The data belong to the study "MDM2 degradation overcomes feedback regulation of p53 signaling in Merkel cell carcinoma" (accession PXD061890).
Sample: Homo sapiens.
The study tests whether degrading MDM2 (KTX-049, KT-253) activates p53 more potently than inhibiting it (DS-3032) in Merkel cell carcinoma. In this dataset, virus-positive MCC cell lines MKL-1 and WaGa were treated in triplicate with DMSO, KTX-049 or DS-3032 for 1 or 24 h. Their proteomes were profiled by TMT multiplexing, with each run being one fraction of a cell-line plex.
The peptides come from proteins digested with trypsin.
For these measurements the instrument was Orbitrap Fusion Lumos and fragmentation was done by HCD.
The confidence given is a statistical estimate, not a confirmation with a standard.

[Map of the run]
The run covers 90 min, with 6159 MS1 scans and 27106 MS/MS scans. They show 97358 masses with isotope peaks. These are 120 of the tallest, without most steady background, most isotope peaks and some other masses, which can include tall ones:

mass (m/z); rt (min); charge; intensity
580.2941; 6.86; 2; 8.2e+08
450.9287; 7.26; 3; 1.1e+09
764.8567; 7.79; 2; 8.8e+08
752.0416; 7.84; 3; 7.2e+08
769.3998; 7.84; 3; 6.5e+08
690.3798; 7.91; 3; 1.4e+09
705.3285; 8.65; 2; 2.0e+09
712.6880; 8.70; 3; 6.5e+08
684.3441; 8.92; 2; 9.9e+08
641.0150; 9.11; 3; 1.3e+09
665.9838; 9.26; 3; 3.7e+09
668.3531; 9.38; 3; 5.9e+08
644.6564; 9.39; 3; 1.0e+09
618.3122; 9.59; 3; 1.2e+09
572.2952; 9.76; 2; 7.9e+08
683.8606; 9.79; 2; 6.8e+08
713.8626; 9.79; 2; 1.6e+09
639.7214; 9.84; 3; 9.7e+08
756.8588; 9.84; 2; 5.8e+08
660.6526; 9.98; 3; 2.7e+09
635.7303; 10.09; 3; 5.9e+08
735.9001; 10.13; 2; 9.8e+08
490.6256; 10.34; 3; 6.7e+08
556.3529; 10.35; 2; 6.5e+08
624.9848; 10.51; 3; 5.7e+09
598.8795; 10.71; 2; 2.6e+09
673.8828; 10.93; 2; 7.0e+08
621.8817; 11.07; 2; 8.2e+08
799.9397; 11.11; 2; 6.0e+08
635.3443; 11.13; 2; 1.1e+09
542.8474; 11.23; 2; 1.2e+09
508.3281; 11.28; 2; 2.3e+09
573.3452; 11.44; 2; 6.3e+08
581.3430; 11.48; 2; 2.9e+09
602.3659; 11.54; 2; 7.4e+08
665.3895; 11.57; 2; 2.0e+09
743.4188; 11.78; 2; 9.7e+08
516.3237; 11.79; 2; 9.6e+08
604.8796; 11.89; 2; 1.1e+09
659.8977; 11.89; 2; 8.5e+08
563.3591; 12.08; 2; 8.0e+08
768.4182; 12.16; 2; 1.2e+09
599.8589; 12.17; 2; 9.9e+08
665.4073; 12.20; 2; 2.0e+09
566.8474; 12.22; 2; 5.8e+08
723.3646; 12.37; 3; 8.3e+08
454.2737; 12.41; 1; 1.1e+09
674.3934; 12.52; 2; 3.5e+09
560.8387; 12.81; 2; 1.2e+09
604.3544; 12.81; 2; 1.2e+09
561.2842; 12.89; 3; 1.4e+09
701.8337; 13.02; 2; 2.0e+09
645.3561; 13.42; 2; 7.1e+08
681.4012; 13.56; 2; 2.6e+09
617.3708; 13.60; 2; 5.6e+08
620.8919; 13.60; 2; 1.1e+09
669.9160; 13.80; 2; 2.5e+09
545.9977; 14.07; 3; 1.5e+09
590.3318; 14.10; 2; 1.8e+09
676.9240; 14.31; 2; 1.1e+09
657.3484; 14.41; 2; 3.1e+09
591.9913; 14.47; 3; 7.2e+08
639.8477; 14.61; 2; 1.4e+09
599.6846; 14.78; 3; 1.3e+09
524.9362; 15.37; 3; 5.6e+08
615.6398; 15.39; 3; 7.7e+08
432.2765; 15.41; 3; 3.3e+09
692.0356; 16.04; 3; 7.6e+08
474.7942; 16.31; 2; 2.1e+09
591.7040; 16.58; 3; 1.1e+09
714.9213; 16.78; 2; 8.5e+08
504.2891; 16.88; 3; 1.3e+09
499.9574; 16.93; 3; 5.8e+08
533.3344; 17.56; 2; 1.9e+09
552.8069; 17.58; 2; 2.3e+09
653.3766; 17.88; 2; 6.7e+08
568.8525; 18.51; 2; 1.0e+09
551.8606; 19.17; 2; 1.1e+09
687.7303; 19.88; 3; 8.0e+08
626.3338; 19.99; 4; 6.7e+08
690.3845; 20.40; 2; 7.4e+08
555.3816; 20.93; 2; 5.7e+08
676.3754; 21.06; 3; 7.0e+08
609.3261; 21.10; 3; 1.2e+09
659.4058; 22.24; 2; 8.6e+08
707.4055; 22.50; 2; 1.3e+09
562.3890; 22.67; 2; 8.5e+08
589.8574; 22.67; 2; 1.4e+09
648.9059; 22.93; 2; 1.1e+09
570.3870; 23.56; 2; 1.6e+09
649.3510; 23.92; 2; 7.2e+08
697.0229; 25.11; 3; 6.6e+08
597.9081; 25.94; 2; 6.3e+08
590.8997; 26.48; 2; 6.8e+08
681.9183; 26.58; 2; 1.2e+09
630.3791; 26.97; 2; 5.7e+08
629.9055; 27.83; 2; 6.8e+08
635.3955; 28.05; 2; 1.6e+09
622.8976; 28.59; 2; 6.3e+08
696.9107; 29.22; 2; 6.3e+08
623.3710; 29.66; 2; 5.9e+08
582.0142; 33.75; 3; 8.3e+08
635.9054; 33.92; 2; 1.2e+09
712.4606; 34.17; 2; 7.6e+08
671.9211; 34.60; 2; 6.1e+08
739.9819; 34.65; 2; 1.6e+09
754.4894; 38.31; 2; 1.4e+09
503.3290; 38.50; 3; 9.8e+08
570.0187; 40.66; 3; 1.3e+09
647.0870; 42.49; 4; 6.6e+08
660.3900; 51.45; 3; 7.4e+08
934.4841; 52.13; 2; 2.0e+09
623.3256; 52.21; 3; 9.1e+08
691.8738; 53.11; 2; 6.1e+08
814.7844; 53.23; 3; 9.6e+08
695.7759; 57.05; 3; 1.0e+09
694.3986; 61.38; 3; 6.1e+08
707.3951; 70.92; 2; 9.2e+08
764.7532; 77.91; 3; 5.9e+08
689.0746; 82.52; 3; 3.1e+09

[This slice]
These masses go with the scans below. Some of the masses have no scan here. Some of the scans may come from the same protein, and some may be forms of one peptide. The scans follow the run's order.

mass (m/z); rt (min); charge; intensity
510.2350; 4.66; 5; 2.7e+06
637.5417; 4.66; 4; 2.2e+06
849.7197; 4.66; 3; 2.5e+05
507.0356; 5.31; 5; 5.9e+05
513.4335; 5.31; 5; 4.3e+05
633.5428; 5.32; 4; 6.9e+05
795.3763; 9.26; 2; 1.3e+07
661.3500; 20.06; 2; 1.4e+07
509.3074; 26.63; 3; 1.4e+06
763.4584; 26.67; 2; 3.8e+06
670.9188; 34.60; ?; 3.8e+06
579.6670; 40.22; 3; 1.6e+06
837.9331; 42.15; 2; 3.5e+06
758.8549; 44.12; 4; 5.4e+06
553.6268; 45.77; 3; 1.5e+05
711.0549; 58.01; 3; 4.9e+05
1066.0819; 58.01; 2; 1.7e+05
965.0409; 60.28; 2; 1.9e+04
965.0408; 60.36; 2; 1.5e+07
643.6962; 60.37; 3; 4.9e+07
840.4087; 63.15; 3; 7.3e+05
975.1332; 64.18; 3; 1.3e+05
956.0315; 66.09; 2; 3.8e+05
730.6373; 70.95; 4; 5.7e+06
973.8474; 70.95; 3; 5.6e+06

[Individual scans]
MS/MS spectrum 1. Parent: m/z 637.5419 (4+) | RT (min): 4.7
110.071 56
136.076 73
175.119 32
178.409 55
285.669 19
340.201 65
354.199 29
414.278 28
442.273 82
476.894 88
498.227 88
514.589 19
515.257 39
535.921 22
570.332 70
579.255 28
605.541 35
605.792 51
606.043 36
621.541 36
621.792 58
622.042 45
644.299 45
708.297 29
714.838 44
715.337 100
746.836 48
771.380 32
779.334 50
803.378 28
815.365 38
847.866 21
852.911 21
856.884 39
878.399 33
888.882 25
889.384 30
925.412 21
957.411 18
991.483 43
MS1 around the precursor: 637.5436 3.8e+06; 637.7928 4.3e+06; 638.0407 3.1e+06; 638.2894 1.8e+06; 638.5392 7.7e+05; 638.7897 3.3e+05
Candidates:
#1 [TMTpro]-HQHM[Oxidation]HDRDDLYAEQM[Oxidation]ER | firm
Source protein: FACT complex subunit SPT16 (SUPT16H, Q9Y5B9)
Interpreted peaks:
110.071 56 imm H
136.076 73 imm Y
175.119 32 y1
178.409 55 n/a
285.669 19 b2++
340.201 65 n/a
354.199 29 b3++
414.278 28 a1
442.273 82 b1
476.894 88 n/a
498.227 88 b9+++
514.589 19 n/a
515.257 39 y4-CH4SO
535.921 22 b10+++
570.332 70 b2
579.255 28 y4
605.541 35 n/a
605.792 51 n/a
606.043 36 n/a
621.541 36 prec-CH4SO++++
621.792 58 prec-CH4SO++++ isotope
622.042 45 prec-CH4SO++++ 2nd isotope
644.299 45 y5-CH4SO
708.297 29 y5
714.838 44 n/a
715.337 100 y6-CH4SO
746.836 48 b9++
771.380 32 n/a
779.334 50 y6
803.378 28 b10++
815.365 38 n/a
847.866 21 n/a
852.911 21 n/a
856.884 39 n/a
878.399 33 y7-CH4SO
888.882 25 n/a
889.384 30 n/a
925.412 21 n/a
957.411 18 n/a
991.483 43 b5

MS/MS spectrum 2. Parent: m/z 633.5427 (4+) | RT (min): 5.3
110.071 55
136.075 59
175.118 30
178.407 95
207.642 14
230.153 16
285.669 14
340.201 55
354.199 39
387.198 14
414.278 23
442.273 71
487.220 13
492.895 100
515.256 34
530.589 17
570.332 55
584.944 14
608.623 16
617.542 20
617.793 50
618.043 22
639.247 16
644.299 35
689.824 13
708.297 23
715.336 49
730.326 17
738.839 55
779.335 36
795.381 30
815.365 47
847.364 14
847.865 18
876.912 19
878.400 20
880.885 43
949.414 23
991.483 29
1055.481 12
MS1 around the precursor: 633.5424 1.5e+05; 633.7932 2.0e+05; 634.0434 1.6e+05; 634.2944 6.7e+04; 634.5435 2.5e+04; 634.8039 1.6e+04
Relative to scan 1, this peptide measures about 16.00 Da lighter. Shared peaks include that scan's b1, b2, b2++, b3++, y1, y5 and y6. Moved by the same mass, divided by the ion's charge: scan 1's b9++ to 738.84, b9+++ to 492.90, b10++ to 795.38, b10+++ to 530.59.
Candidates:
#1 [TMTpro]-HQHMHDRDDLYAEQM[Oxidation]ER | firm
Source protein: FACT complex subunit SPT16 (SUPT16H, Q9Y5B9)
Interpreted peaks:
110.071 55 imm H
136.075 59 imm Y
175.118 30 y1
178.407 95 n/a
207.642 14 n/a
230.153 16 n/a
285.669 14 b2++
340.201 55 n/a
354.199 39 b3++
387.198 14 y3-CH4SO
414.278 23 a1
442.273 71 b1
487.220 13 n/a
492.895 100 b9+++
515.256 34 y4-CH4SO
530.589 17 b10+++
570.332 55 b2
584.944 14 b11+++
608.623 16 b12+++
617.542 20 prec-CH4SO++++
617.793 50 prec-CH4SO++++ isotope
618.043 22 prec-CH4SO++++ 2nd isotope
639.247 16 n/a
644.299 35 y5-CH4SO
689.824 13 n/a
708.297 23 y5
715.336 49 y6-CH4SO
730.326 17 b9-NH3++
738.839 55 b9++
779.335 36 y6
795.381 30 b10++
815.365 47 y13-CH4SO++
847.364 14 y13++
847.865 18 y13++ isotope
876.912 19 b11++
878.400 20 y7-CH4SO
880.885 43 n/a
949.414 23 n/a
991.483 29 y8-CH4SO
1055.481 12 y8

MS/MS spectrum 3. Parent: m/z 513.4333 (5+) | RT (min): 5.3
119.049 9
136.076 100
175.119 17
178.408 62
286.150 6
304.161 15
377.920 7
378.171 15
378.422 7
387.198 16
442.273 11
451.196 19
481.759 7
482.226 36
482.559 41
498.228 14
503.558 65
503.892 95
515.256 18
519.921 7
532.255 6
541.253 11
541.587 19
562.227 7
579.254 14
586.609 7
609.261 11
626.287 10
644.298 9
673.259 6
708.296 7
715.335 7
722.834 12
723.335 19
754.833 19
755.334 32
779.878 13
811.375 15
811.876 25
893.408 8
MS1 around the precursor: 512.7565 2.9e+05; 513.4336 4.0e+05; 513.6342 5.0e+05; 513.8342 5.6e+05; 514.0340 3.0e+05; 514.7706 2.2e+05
Relative to scan 1, the neutral mass is about 15.99 Da heavier. Recurring here: scan 1's b1, y1, y4 and y5. Moved by the same mass, divided by the ion's charge: that scan's b9++ to 754.83, b9+++ to 503.56, b10++ to 811.38, b10+++ to 541.25.
Candidates:
#1 [TMTpro]-HQHM[Dioxidation]HDRDDLYAEQM[Oxidation]ER | fair
Source protein: FACT complex subunit SPT16 (SUPT16H, Q9Y5B9), if the peptide is right
Interpreted peaks:
119.049 9 n/a
136.076 100 imm Y
175.119 17 y1
178.408 62 n/a
286.150 6 y2-H2O
304.161 15 y2
377.920 7 n/a
378.171 15 n/a
378.422 7 n/a
387.198 16 y3-CH4SO
442.273 11 b1
451.196 19 y3
481.759 7 n/a
482.226 36 n/a
482.559 41 n/a
498.228 14 n/a
503.558 65 b9+++
503.892 95 b9+++ isotope
515.256 18 y4-CH4SO
519.921 7 n/a
532.255 6 n/a
541.253 11 b10+++
541.587 19 b10+++ isotope
562.227 7 y4-NH3
579.254 14 y4
586.609 7 n/a
609.261 11 n/a
626.287 10 n/a
644.298 9 y5-CH4SO
673.259 6 n/a
708.296 7 y5
715.335 7 y6-CH4SO
722.834 12 n/a
723.335 19 n/a
754.833 19 b9++
755.334 32 b9++ isotope
779.878 13 n/a
811.375 15 b10++
811.876 25 b10++ isotope
893.408 8 n/a

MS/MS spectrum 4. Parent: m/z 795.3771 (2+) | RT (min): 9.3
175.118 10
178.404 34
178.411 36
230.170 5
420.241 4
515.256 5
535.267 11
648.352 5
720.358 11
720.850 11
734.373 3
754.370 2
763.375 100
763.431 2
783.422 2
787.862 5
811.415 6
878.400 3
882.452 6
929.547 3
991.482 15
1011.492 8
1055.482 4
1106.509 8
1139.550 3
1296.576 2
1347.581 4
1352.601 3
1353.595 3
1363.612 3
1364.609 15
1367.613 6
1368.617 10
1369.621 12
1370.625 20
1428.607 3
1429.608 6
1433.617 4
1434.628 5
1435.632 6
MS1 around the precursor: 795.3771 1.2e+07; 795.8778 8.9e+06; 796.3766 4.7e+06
Candidates:
#1 [TMTpro]-DDLYAEQM[Oxidation]ER | good
Source protein: FACT complex subunit SPT16 (SUPT16H, Q9Y5B9)
Interpreted peaks:
175.118 10 y1
178.404 34 n/a
178.411 36 n/a
230.170 5 n/a
420.241 4 b1
515.256 5 y4-CH4SO
535.267 11 b2
648.352 5 b3
720.358 11 n/a
720.850 11 n/a
734.373 3 n/a
754.370 2 n/a
763.375 100 prec-CH4SO++
763.431 2 n/a
783.422 2 a4
787.862 5 n/a
811.415 6 b4
878.400 3 y7-CH4SO
882.452 6 b5
929.547 3 n/a
991.482 15 y8-CH4SO
1011.492 8 b6
1055.482 4 y8
1106.509 8 y9-CH4SO
1139.550 3 b7
1296.576 2 n/a
1347.581 4 n/a
1352.601 3 n/a
1353.595 3 n/a
1363.612 3 n/a
1364.609 15 n/a
1367.613 6 n/a
1368.617 10 n/a
1369.621 12 n/a
1370.625 20 n/a
1428.607 3 n/a
1429.608 6 n/a
1433.617 4 n/a
1434.628 5 n/a
1435.632 6 n/a

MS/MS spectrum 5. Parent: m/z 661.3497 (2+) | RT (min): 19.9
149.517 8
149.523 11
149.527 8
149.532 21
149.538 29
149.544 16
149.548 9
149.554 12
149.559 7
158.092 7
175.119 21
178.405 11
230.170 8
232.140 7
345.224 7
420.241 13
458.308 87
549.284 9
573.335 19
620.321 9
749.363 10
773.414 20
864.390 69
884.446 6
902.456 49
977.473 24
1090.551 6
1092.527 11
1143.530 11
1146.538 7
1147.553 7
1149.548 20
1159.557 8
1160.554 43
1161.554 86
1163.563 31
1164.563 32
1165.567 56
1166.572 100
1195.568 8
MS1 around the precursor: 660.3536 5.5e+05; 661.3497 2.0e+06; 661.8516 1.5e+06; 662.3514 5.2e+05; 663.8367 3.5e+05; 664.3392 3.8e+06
Candidates:
#1 [TMTpro]-DEAEDLLGR | firm
Source protein: FACT complex subunit SPT16 (SUPT16H, Q9Y5B9)
Interpreted peaks:
149.517 8 n/a
149.523 11 n/a
149.527 8 n/a
149.532 21 n/a
149.538 29 n/a
149.544 16 n/a
149.548 9 n/a
149.554 12 n/a
149.559 7 n/a
158.092 7 y1-NH3
175.119 21 y1
178.405 11 n/a
230.170 8 n/a
232.140 7 y2
345.224 7 y3
420.241 13 b1
458.308 87 y4
549.284 9 b2
573.335 19 y5
620.321 9 b3
749.363 10 b4
773.414 20 y7
864.390 69 b5
884.446 6 y8-H2O
902.456 49 y8
977.473 24 b6
1090.551 6 b7
1092.527 11 n/a
1143.530 11 n/a
1146.538 7 n/a
1147.553 7 n/a
1149.548 20 n/a
1159.557 8 n/a
1160.554 43 n/a
1161.554 86 n/a
1163.563 31 n/a
1164.563 32 n/a
1165.567 56 n/a
1166.572 100 n/a
1195.568 8 n/a

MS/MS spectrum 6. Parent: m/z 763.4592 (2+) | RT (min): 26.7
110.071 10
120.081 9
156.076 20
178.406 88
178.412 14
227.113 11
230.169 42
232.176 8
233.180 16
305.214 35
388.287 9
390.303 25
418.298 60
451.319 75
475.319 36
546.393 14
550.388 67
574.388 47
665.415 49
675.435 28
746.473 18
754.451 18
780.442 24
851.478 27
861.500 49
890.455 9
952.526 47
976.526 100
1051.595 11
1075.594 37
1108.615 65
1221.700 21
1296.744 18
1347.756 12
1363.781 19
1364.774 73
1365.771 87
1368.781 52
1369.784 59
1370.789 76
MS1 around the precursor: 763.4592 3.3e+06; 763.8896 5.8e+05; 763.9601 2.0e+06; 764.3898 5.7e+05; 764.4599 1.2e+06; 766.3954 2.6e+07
Candidates:
#1 [TMTpro]-LGVTAN[Deamidated]DVK[TMTpro] | firm
Source protein: Malate dehydrogenase, cytoplasmic (MDH1, P40925)
Interpreted peaks:
110.071 10 n/a
120.081 9 n/a
156.076 20 n/a
178.406 88 n/a
178.412 14 n/a
227.113 11 n/a
230.169 42 n/a
232.176 8 n/a
233.180 16 n/a
305.214 35 intact tag
388.287 9 n/a
390.303 25 a1
418.298 60 b1
451.319 75 y1
475.319 36 b2
546.393 14 a3
550.388 67 y2
574.388 47 b3
665.415 49 y3
675.435 28 b4
746.473 18 b5
754.451 18 prec-H2O++
780.442 24 y4
851.478 27 y5
861.500 49 b6
890.455 9 n/a
952.526 47 y6
976.526 100 b7
1051.595 11 y7
1075.594 37 b8
1108.615 65 y8
1221.700 21 n/a
1296.744 18 n/a
1347.756 12 n/a
1363.781 19 n/a
1364.774 73 n/a
1365.771 87 n/a
1368.781 52 n/a
1369.784 59 n/a
1370.789 76 n/a

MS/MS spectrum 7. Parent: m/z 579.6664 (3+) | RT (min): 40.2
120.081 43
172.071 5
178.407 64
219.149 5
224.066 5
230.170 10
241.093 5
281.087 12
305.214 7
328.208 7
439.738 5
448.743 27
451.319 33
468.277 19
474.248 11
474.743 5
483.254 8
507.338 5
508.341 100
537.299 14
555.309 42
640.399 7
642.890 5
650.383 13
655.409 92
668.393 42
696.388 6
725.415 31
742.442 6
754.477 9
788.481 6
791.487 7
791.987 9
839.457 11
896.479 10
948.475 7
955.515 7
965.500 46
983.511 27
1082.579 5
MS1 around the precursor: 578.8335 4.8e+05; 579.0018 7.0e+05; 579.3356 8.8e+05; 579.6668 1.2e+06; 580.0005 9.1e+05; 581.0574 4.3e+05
Candidates:
#1 [TMTpro]-YSIGNGSVFGK[TMTpro] | firm
Source protein: Malate dehydrogenase, cytoplasmic (MDH1, P40925)
Interpreted peaks:
120.081 43 imm F
172.071 5 internal GN
178.407 64 n/a
219.149 5 n/a
224.066 5 n/a
230.170 10 n/a
241.093 5 n/a
281.087 12 n/a
305.214 7 intact tag
328.208 7 y3++
439.738 5 n/a
448.743 27 n/a
451.319 33 y1
468.277 19 b1
474.248 11 n/a
474.743 5 n/a
483.254 8 n/a
507.338 5 n/a
508.341 100 y2
537.299 14 b2-H2O
555.309 42 b2
640.399 7 a3
642.890 5 n/a
650.383 13 b3-H2O
655.409 92 y3
668.393 42 b3
696.388 6 n/a
725.415 31 b4
742.442 6 n/a
754.477 9 y4
788.481 6 n/a
791.487 7 n/a
791.987 9 n/a
839.457 11 b5
896.479 10 b6
948.475 7 n/a
955.515 7 a7
965.500 46 b7-H2O
983.511 27 b7
1082.579 5 b8

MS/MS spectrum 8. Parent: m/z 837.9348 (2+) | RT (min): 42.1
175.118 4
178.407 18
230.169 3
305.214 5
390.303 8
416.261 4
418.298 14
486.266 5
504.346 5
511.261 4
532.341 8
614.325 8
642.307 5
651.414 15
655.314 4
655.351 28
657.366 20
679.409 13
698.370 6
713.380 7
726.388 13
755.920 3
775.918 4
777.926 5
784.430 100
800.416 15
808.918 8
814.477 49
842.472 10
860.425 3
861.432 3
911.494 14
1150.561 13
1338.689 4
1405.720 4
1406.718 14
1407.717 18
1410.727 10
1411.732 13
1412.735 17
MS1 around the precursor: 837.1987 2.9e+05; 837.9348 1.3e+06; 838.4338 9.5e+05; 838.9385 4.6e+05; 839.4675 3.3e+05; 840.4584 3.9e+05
Candidates:
#1 [TMTpro]-INFYC[Carbamidomethyl]P[Oxidation]GSALGR | fair
Source protein: FACT complex subunit SPT16 (SUPT16H, Q9Y5B9), if the peptide is right
Interpreted peaks:
175.118 4 y1
178.407 18 n/a
230.169 3 n/a
305.214 5 intact tag
390.303 8 a1
416.261 4 y4
418.298 14 b1
486.266 5 y5-NH3
504.346 5 a2
511.261 4 n/a
532.341 8 b2
614.325 8 n/a
642.307 5 n/a
651.414 15 a3
655.314 4 n/a
655.351 28 y7-H2O
657.366 20 n/a
679.409 13 b3
698.370 6 n/a
713.380 7 n/a
726.388 13 n/a
755.920 3 n/a
775.918 4 n/a
777.926 5 n/a
784.430 100 n/a
800.416 15 n/a
808.918 8 n/a
814.477 49 a4
842.472 10 b4
860.425 3 n/a
861.432 3 n/a
911.494 14 n/a
1150.561 13 n/a
1338.689 4 n/a
1405.720 4 n/a
1406.718 14 n/a
1407.717 18 n/a
1410.727 10 n/a
1411.732 13 n/a
1412.735 17 n/a

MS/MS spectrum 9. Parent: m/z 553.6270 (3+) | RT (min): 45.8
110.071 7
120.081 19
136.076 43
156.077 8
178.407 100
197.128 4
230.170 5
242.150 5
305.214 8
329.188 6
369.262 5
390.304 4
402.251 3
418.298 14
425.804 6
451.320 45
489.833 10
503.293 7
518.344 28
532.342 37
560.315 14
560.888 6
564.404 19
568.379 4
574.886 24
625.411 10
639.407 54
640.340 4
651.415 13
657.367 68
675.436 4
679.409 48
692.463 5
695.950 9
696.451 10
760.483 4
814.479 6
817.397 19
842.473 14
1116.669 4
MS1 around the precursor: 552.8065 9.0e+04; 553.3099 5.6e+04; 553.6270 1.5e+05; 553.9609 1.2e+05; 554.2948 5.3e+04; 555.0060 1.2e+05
Candidates:
#1 [TMTpro]-INFYC[Carbamidomethyl]PGSALGR | firm
Source protein: FACT complex subunit SPT16 (SUPT16H, Q9Y5B9)
Interpreted peaks:
110.071 7 n/a
120.081 19 imm F
136.076 43 imm Y
156.077 8 n/a
178.407 100 n/a
197.128 4 n/a
230.170 5 n/a
242.150 5 internal ALG
305.214 8 intact tag
329.188 6 y7++
369.262 5 n/a
390.304 4 a1
402.251 3 n/a
418.298 14 b1
425.804 6 n/a
451.320 45 n/a
489.833 10 n/a
503.293 7 y5
518.344 28 n/a
532.342 37 b2
560.315 14 y6
560.888 6 n/a
564.404 19 n/a
568.379 4 n/a
574.886 24 n/a
625.411 10 n/a
639.407 54 n/a
640.340 4 y7-NH3
651.415 13 a3
657.367 68 y7
675.436 4 n/a
679.409 48 b3
692.463 5 n/a
695.950 9 n/a
696.451 10 n/a
760.483 4 n/a
814.479 6 a4
817.397 19 y8
842.473 14 b4
1116.669 4 n/a

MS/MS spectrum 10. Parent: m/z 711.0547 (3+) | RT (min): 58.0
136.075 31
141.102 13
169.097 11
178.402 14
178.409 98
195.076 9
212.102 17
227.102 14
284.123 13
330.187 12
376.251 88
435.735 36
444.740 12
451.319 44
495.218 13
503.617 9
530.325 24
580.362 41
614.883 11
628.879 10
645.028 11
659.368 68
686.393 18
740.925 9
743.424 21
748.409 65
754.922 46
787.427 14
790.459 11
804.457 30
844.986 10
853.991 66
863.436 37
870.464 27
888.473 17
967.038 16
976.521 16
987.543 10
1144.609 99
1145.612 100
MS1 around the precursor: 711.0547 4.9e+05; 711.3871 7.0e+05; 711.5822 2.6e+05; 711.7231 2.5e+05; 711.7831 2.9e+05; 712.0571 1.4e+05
Candidates:
#1 [TMTpro]-APGEQTVPALN[Deamidated]LQNAFR | firm
Source protein: FACT complex subunit SPT16 (SUPT16H, Q9Y5B9)
Interpreted peaks:
136.075 31 n/a
141.102 13 n/a
169.097 11 n/a
178.402 14 n/a
178.409 98 n/a
195.076 9 n/a
212.102 17 n/a
227.102 14 n/a
284.123 13 internal PGE
330.187 12 n/a
376.251 88 b1
435.735 36 n/a
444.740 12 n/a
451.319 44 n/a
495.218 13 n/a
503.617 9 n/a
530.325 24 b3
580.362 41 n/a
614.883 11 n/a
628.879 10 n/a
645.028 11 n/a
659.368 68 b4
686.393 18 n/a
740.925 9 n/a
743.424 21 n/a
748.409 65 y6
754.922 46 n/a
787.427 14 b5
790.459 11 n/a
804.457 30 n/a
844.986 10 n/a
853.991 66 n/a
863.436 37 y7
870.464 27 b6-H2O
888.473 17 b6
967.038 16 n/a
976.521 16 y8
987.543 10 b7
1144.609 99 y10
1145.612 100 y10 isotope

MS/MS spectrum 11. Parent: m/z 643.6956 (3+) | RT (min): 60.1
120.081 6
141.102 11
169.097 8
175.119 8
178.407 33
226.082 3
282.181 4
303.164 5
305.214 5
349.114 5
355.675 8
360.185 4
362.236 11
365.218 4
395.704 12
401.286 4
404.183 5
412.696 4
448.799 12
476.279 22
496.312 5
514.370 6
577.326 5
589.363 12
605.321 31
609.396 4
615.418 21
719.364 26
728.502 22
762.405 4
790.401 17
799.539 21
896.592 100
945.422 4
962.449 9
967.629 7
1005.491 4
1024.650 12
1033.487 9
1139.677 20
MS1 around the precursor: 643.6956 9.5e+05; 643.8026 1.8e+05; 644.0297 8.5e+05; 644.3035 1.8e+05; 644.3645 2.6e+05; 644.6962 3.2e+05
Candidates:
#1 [TMTpro]-GNENAN[Deamidated]GAPAITLLIR | firm
Source protein: FACT complex subunit SPT16 (SUPT16H, Q9Y5B9)
Interpreted peaks:
120.081 6 n/a
141.102 11 internal AP-CO
169.097 8 internal AP
175.119 8 y1
178.407 33 n/a
226.082 3 n/a
282.181 4 internal PAI
303.164 5 n/a
305.214 5 intact tag
349.114 5 n/a
355.675 8 n/a
360.185 4 n/a
362.236 11 b1
365.218 4 n/a
395.704 12 n/a
401.286 4 y3
404.183 5 n/a
412.696 4 n/a
448.799 12 y8++
476.279 22 b2
496.312 5 internal PAITL
514.370 6 y4
577.326 5 a3
589.363 12 n/a
605.321 31 b3
609.396 4 internal PAITLL
615.418 21 y5
719.364 26 b4
728.502 22 y6
762.405 4 a5
790.401 17 b5
799.539 21 y7
896.592 100 y8
945.422 4 b7-NH3
962.449 9 b7
967.629 7 y9
1005.491 4 a8
1024.650 12 y10
1033.487 9 b8
1139.677 20 y11

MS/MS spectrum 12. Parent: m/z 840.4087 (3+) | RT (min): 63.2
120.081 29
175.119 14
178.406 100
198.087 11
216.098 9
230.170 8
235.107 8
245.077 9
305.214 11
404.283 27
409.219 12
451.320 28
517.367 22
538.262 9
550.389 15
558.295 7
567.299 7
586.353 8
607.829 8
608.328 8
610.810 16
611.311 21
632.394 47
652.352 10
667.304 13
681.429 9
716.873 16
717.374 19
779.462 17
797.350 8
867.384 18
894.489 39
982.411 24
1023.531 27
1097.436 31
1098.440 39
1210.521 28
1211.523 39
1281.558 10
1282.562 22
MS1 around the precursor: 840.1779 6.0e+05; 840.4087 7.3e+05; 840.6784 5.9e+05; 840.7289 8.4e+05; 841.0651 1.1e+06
Candidates: not identified

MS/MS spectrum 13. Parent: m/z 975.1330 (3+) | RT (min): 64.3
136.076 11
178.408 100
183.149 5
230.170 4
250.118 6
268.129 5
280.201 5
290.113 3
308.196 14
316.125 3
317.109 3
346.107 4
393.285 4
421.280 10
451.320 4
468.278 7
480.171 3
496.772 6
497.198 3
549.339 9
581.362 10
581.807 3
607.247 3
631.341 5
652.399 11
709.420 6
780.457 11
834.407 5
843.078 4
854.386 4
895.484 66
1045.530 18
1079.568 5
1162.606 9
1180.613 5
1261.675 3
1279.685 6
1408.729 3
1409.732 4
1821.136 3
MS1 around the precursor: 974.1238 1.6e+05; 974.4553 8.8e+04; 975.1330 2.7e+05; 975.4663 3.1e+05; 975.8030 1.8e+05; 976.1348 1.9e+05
Candidates:
#1 [TMTpro]-YLAGADPSTVEM[Oxidation]C[Carbamidomethyl]YPPIIQSGGNY | firm
Source protein: FACT complex subunit SPT16 (SUPT16H, Q9Y5B9)
Interpreted peaks:
136.076 11 imm Y
178.408 100 n/a
183.149 5 n/a
230.170 4 n/a
250.118 6 n/a
268.129 5 n/a
280.201 5 n/a
290.113 3 n/a
308.196 14 internal PPI
316.125 3 internal SGGN
317.109 3 n/a
346.107 4 n/a
393.285 4 n/a
421.280 10 internal PPII
451.320 4 n/a
468.278 7 b1
480.171 3 y5-NH3
496.772 6 n/a
497.198 3 y5
549.339 9 internal PPIIQ
581.362 10 b2
581.807 3 n/a
607.247 3 y6-H2O
631.341 5 n/a
652.399 11 b3
709.420 6 b4
780.457 11 b5
834.407 5 y8-NH3
843.078 4 n/a
854.386 4 n/a
895.484 66 b6
1045.530 18 y10
1079.568 5 b8
1162.606 9 b9-H2O
1180.613 5 b9
1261.675 3 b10-H2O
1279.685 6 b10
1408.729 3 b11
1409.732 4 b11 isotope
1821.136 3 n/a

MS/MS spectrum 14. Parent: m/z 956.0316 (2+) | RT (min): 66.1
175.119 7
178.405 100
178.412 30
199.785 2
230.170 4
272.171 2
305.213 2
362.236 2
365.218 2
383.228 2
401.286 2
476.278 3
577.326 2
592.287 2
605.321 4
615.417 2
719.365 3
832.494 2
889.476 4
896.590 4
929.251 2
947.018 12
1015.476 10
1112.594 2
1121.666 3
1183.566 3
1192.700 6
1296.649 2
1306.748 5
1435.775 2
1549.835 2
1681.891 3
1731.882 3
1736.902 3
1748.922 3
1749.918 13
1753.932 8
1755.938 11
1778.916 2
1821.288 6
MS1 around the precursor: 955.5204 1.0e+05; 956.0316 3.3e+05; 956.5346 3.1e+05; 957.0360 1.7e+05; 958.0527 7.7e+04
Against scan 11, this peptide measures about 18.02 Da lighter. Recurring here: scan 11's b1, b2, b3, b4, y1, y3, y5 and y8. Moved by the same mass: that scan's b8 to 1015.48, y11 to 1121.67.
Candidates:
#1 [TMTpro]-GNENAN[Ammonia-loss]GAPAITLLIR | fair
Source protein: FACT complex subunit SPT16 (SUPT16H, Q9Y5B9), if the peptide is right
Interpreted peaks:
175.119 7 y1
178.405 100 n/a
178.412 30 n/a
199.785 2 n/a
230.170 4 n/a
272.171 2 n/a
305.213 2 intact tag
362.236 2 b1
365.218 2 n/a
383.228 2 internal PAIT
401.286 2 y3
476.278 3 b2
577.326 2 a3
592.287 2 n/a
605.321 4 b3
615.417 2 y5
719.365 3 b4
832.494 2 n/a
889.476 4 n/a
896.590 4 y8
929.251 2 n/a
947.018 12 n/a
1015.476 10 b8
1112.594 2 n/a
1121.666 3 y11
1183.566 3 b10
1192.700 6 y12
1296.649 2 b11
1306.748 5 y13
1435.775 2 n/a
1549.835 2 y15
1681.891 3 n/a
1731.882 3 n/a
1736.902 3 n/a
1748.922 3 n/a
1749.918 13 n/a
1753.932 8 n/a
1755.938 11 n/a
1778.916 2 n/a
1821.288 6 n/a

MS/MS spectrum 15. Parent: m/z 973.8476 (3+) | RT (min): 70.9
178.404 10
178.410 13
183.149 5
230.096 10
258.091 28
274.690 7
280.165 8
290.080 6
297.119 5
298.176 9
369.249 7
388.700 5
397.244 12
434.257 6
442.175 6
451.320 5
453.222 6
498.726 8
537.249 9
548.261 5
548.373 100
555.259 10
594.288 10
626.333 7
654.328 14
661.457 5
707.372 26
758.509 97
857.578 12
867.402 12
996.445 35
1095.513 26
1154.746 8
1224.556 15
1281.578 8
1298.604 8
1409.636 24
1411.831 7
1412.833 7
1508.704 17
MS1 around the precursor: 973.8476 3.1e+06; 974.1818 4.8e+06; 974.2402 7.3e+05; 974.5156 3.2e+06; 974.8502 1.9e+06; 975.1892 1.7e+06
Candidates:
#1 [TMTpro]-EC[Carbamidomethyl]IC[Carbamidomethyl]EVEGQVPC[Carbamidomethyl]PSLVPLPK[TMTpro] | firm
Source protein: Small ribosomal subunit protein mS25 (MRPS25, P82663)
Interpreted peaks:
178.404 10 n/a
178.410 13 n/a
183.149 5 n/a
230.096 10 internal PC[Carbamidomethyl]-CO
258.091 28 internal PC[Carbamidomethyl]
274.690 7 y2++
280.165 8 internal PSL-H2O
290.080 6 internal C[Carbamidomethyl]E
297.119 5 n/a
298.176 9 internal PSL
369.249 7 n/a
388.700 5 n/a
397.244 12 internal PSLV
434.257 6 b1
442.175 6 internal PC[Carbamidomethyl]PS
451.320 5 y1
453.222 6 n/a
498.726 8 n/a
537.249 9 n/a
548.261 5 n/a
548.373 100 y2
555.259 10 internal PC[Carbamidomethyl]PSL
594.288 10 b2
626.333 7 n/a
654.328 14 internal PC[Carbamidomethyl]PSLV
661.457 5 y3
707.372 26 b3
758.509 97 y4
857.578 12 y5
867.402 12 b4
996.445 35 b5
1095.513 26 b6
1154.746 8 y8
1224.556 15 b7
1281.578 8 b8
1298.604 8 n/a
1409.636 24 b9
1411.831 7 y10
1412.833 7 y10 isotope
1508.704 17 b10

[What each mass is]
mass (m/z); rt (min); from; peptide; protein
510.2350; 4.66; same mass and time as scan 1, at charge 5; [TMTpro]-HQHM[Oxidation]HDRDDLYAEQM[Oxidation]ER; SUPT16H
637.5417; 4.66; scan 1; [TMTpro]-HQHM[Oxidation]HDRDDLYAEQM[Oxidation]ER; SUPT16H
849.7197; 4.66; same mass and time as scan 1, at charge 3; [TMTpro]-HQHM[Oxidation]HDRDDLYAEQM[Oxidation]ER; SUPT16H
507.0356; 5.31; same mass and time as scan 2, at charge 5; [TMTpro]-HQHMHDRDDLYAEQM[Oxidation]ER; SUPT16H
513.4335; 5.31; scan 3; [TMTpro]-HQHM[Dioxidation]HDRDDLYAEQM[Oxidation]ER (uncertain); SUPT16H, if the peptide is right
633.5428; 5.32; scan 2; [TMTpro]-HQHMHDRDDLYAEQM[Oxidation]ER; SUPT16H
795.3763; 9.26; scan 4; [TMTpro]-DDLYAEQM[Oxidation]ER; SUPT16H
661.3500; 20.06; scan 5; [TMTpro]-DEAEDLLGR; SUPT16H
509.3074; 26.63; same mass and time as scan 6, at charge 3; [TMTpro]-LGVTAN[Deamidated]DVK[TMTpro]; MDH1
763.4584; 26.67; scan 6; [TMTpro]-LGVTAN[Deamidated]DVK[TMTpro]; MDH1
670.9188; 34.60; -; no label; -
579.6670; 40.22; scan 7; [TMTpro]-YSIGNGSVFGK[TMTpro]; MDH1
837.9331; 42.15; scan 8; [TMTpro]-INFYC[Carbamidomethyl]P[Oxidation]GSALGR (uncertain); SUPT16H, if the peptide is right
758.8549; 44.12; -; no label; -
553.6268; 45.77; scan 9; [TMTpro]-INFYC[Carbamidomethyl]PGSALGR; SUPT16H
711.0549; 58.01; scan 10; [TMTpro]-APGEQTVPALN[Deamidated]LQNAFR; SUPT16H
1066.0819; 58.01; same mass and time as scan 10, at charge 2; [TMTpro]-APGEQTVPALN[Deamidated]LQNAFR; SUPT16H
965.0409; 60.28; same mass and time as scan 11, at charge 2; [TMTpro]-GNENAN[Deamidated]GAPAITLLIR; SUPT16H
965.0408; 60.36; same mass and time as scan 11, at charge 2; [TMTpro]-GNENAN[Deamidated]GAPAITLLIR; SUPT16H
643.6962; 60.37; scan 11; [TMTpro]-GNENAN[Deamidated]GAPAITLLIR; SUPT16H
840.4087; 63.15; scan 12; no label; -
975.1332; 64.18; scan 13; [TMTpro]-YLAGADPSTVEM[Oxidation]C[Carbamidomethyl]YPPIIQSGGNY; SUPT16H
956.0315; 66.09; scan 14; [TMTpro]-GNENAN[Ammonia-loss]GAPAITLLIR (uncertain); SUPT16H, if the peptide is right
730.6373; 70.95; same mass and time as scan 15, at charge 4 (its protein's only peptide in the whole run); [TMTpro]-EC[Carbamidomethyl]IC[Carbamidomethyl]EVEGQVPC[Carbamidomethyl]PSLVPLPK[TMTpro]; MRPS25 (rests on one peptide)
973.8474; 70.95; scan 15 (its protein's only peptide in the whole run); [TMTpro]-EC[Carbamidomethyl]IC[Carbamidomethyl]EVEGQVPC[Carbamidomethyl]PSLVPLPK[TMTpro]; MRPS25 (rests on one peptide)

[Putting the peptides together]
- Scans 1, 2, 4, 5, 9, 10, 11 and 13: 7 peptides of FACT complex subunit SPT16 (SUPT16H, Q9Y5B9). These scans cover residues 93-108, 230-253, 445-453, 570-581, 607-623 and 754-770 of its 1047 residues. Scans 3, 8 and 14 may belong here too.
- Scans 6 and 7: 2 peptides of Malate dehydrogenase, cytoplasmic (MDH1, P40925). These scans cover residues 22-32 and 171-179 of its 334 residues.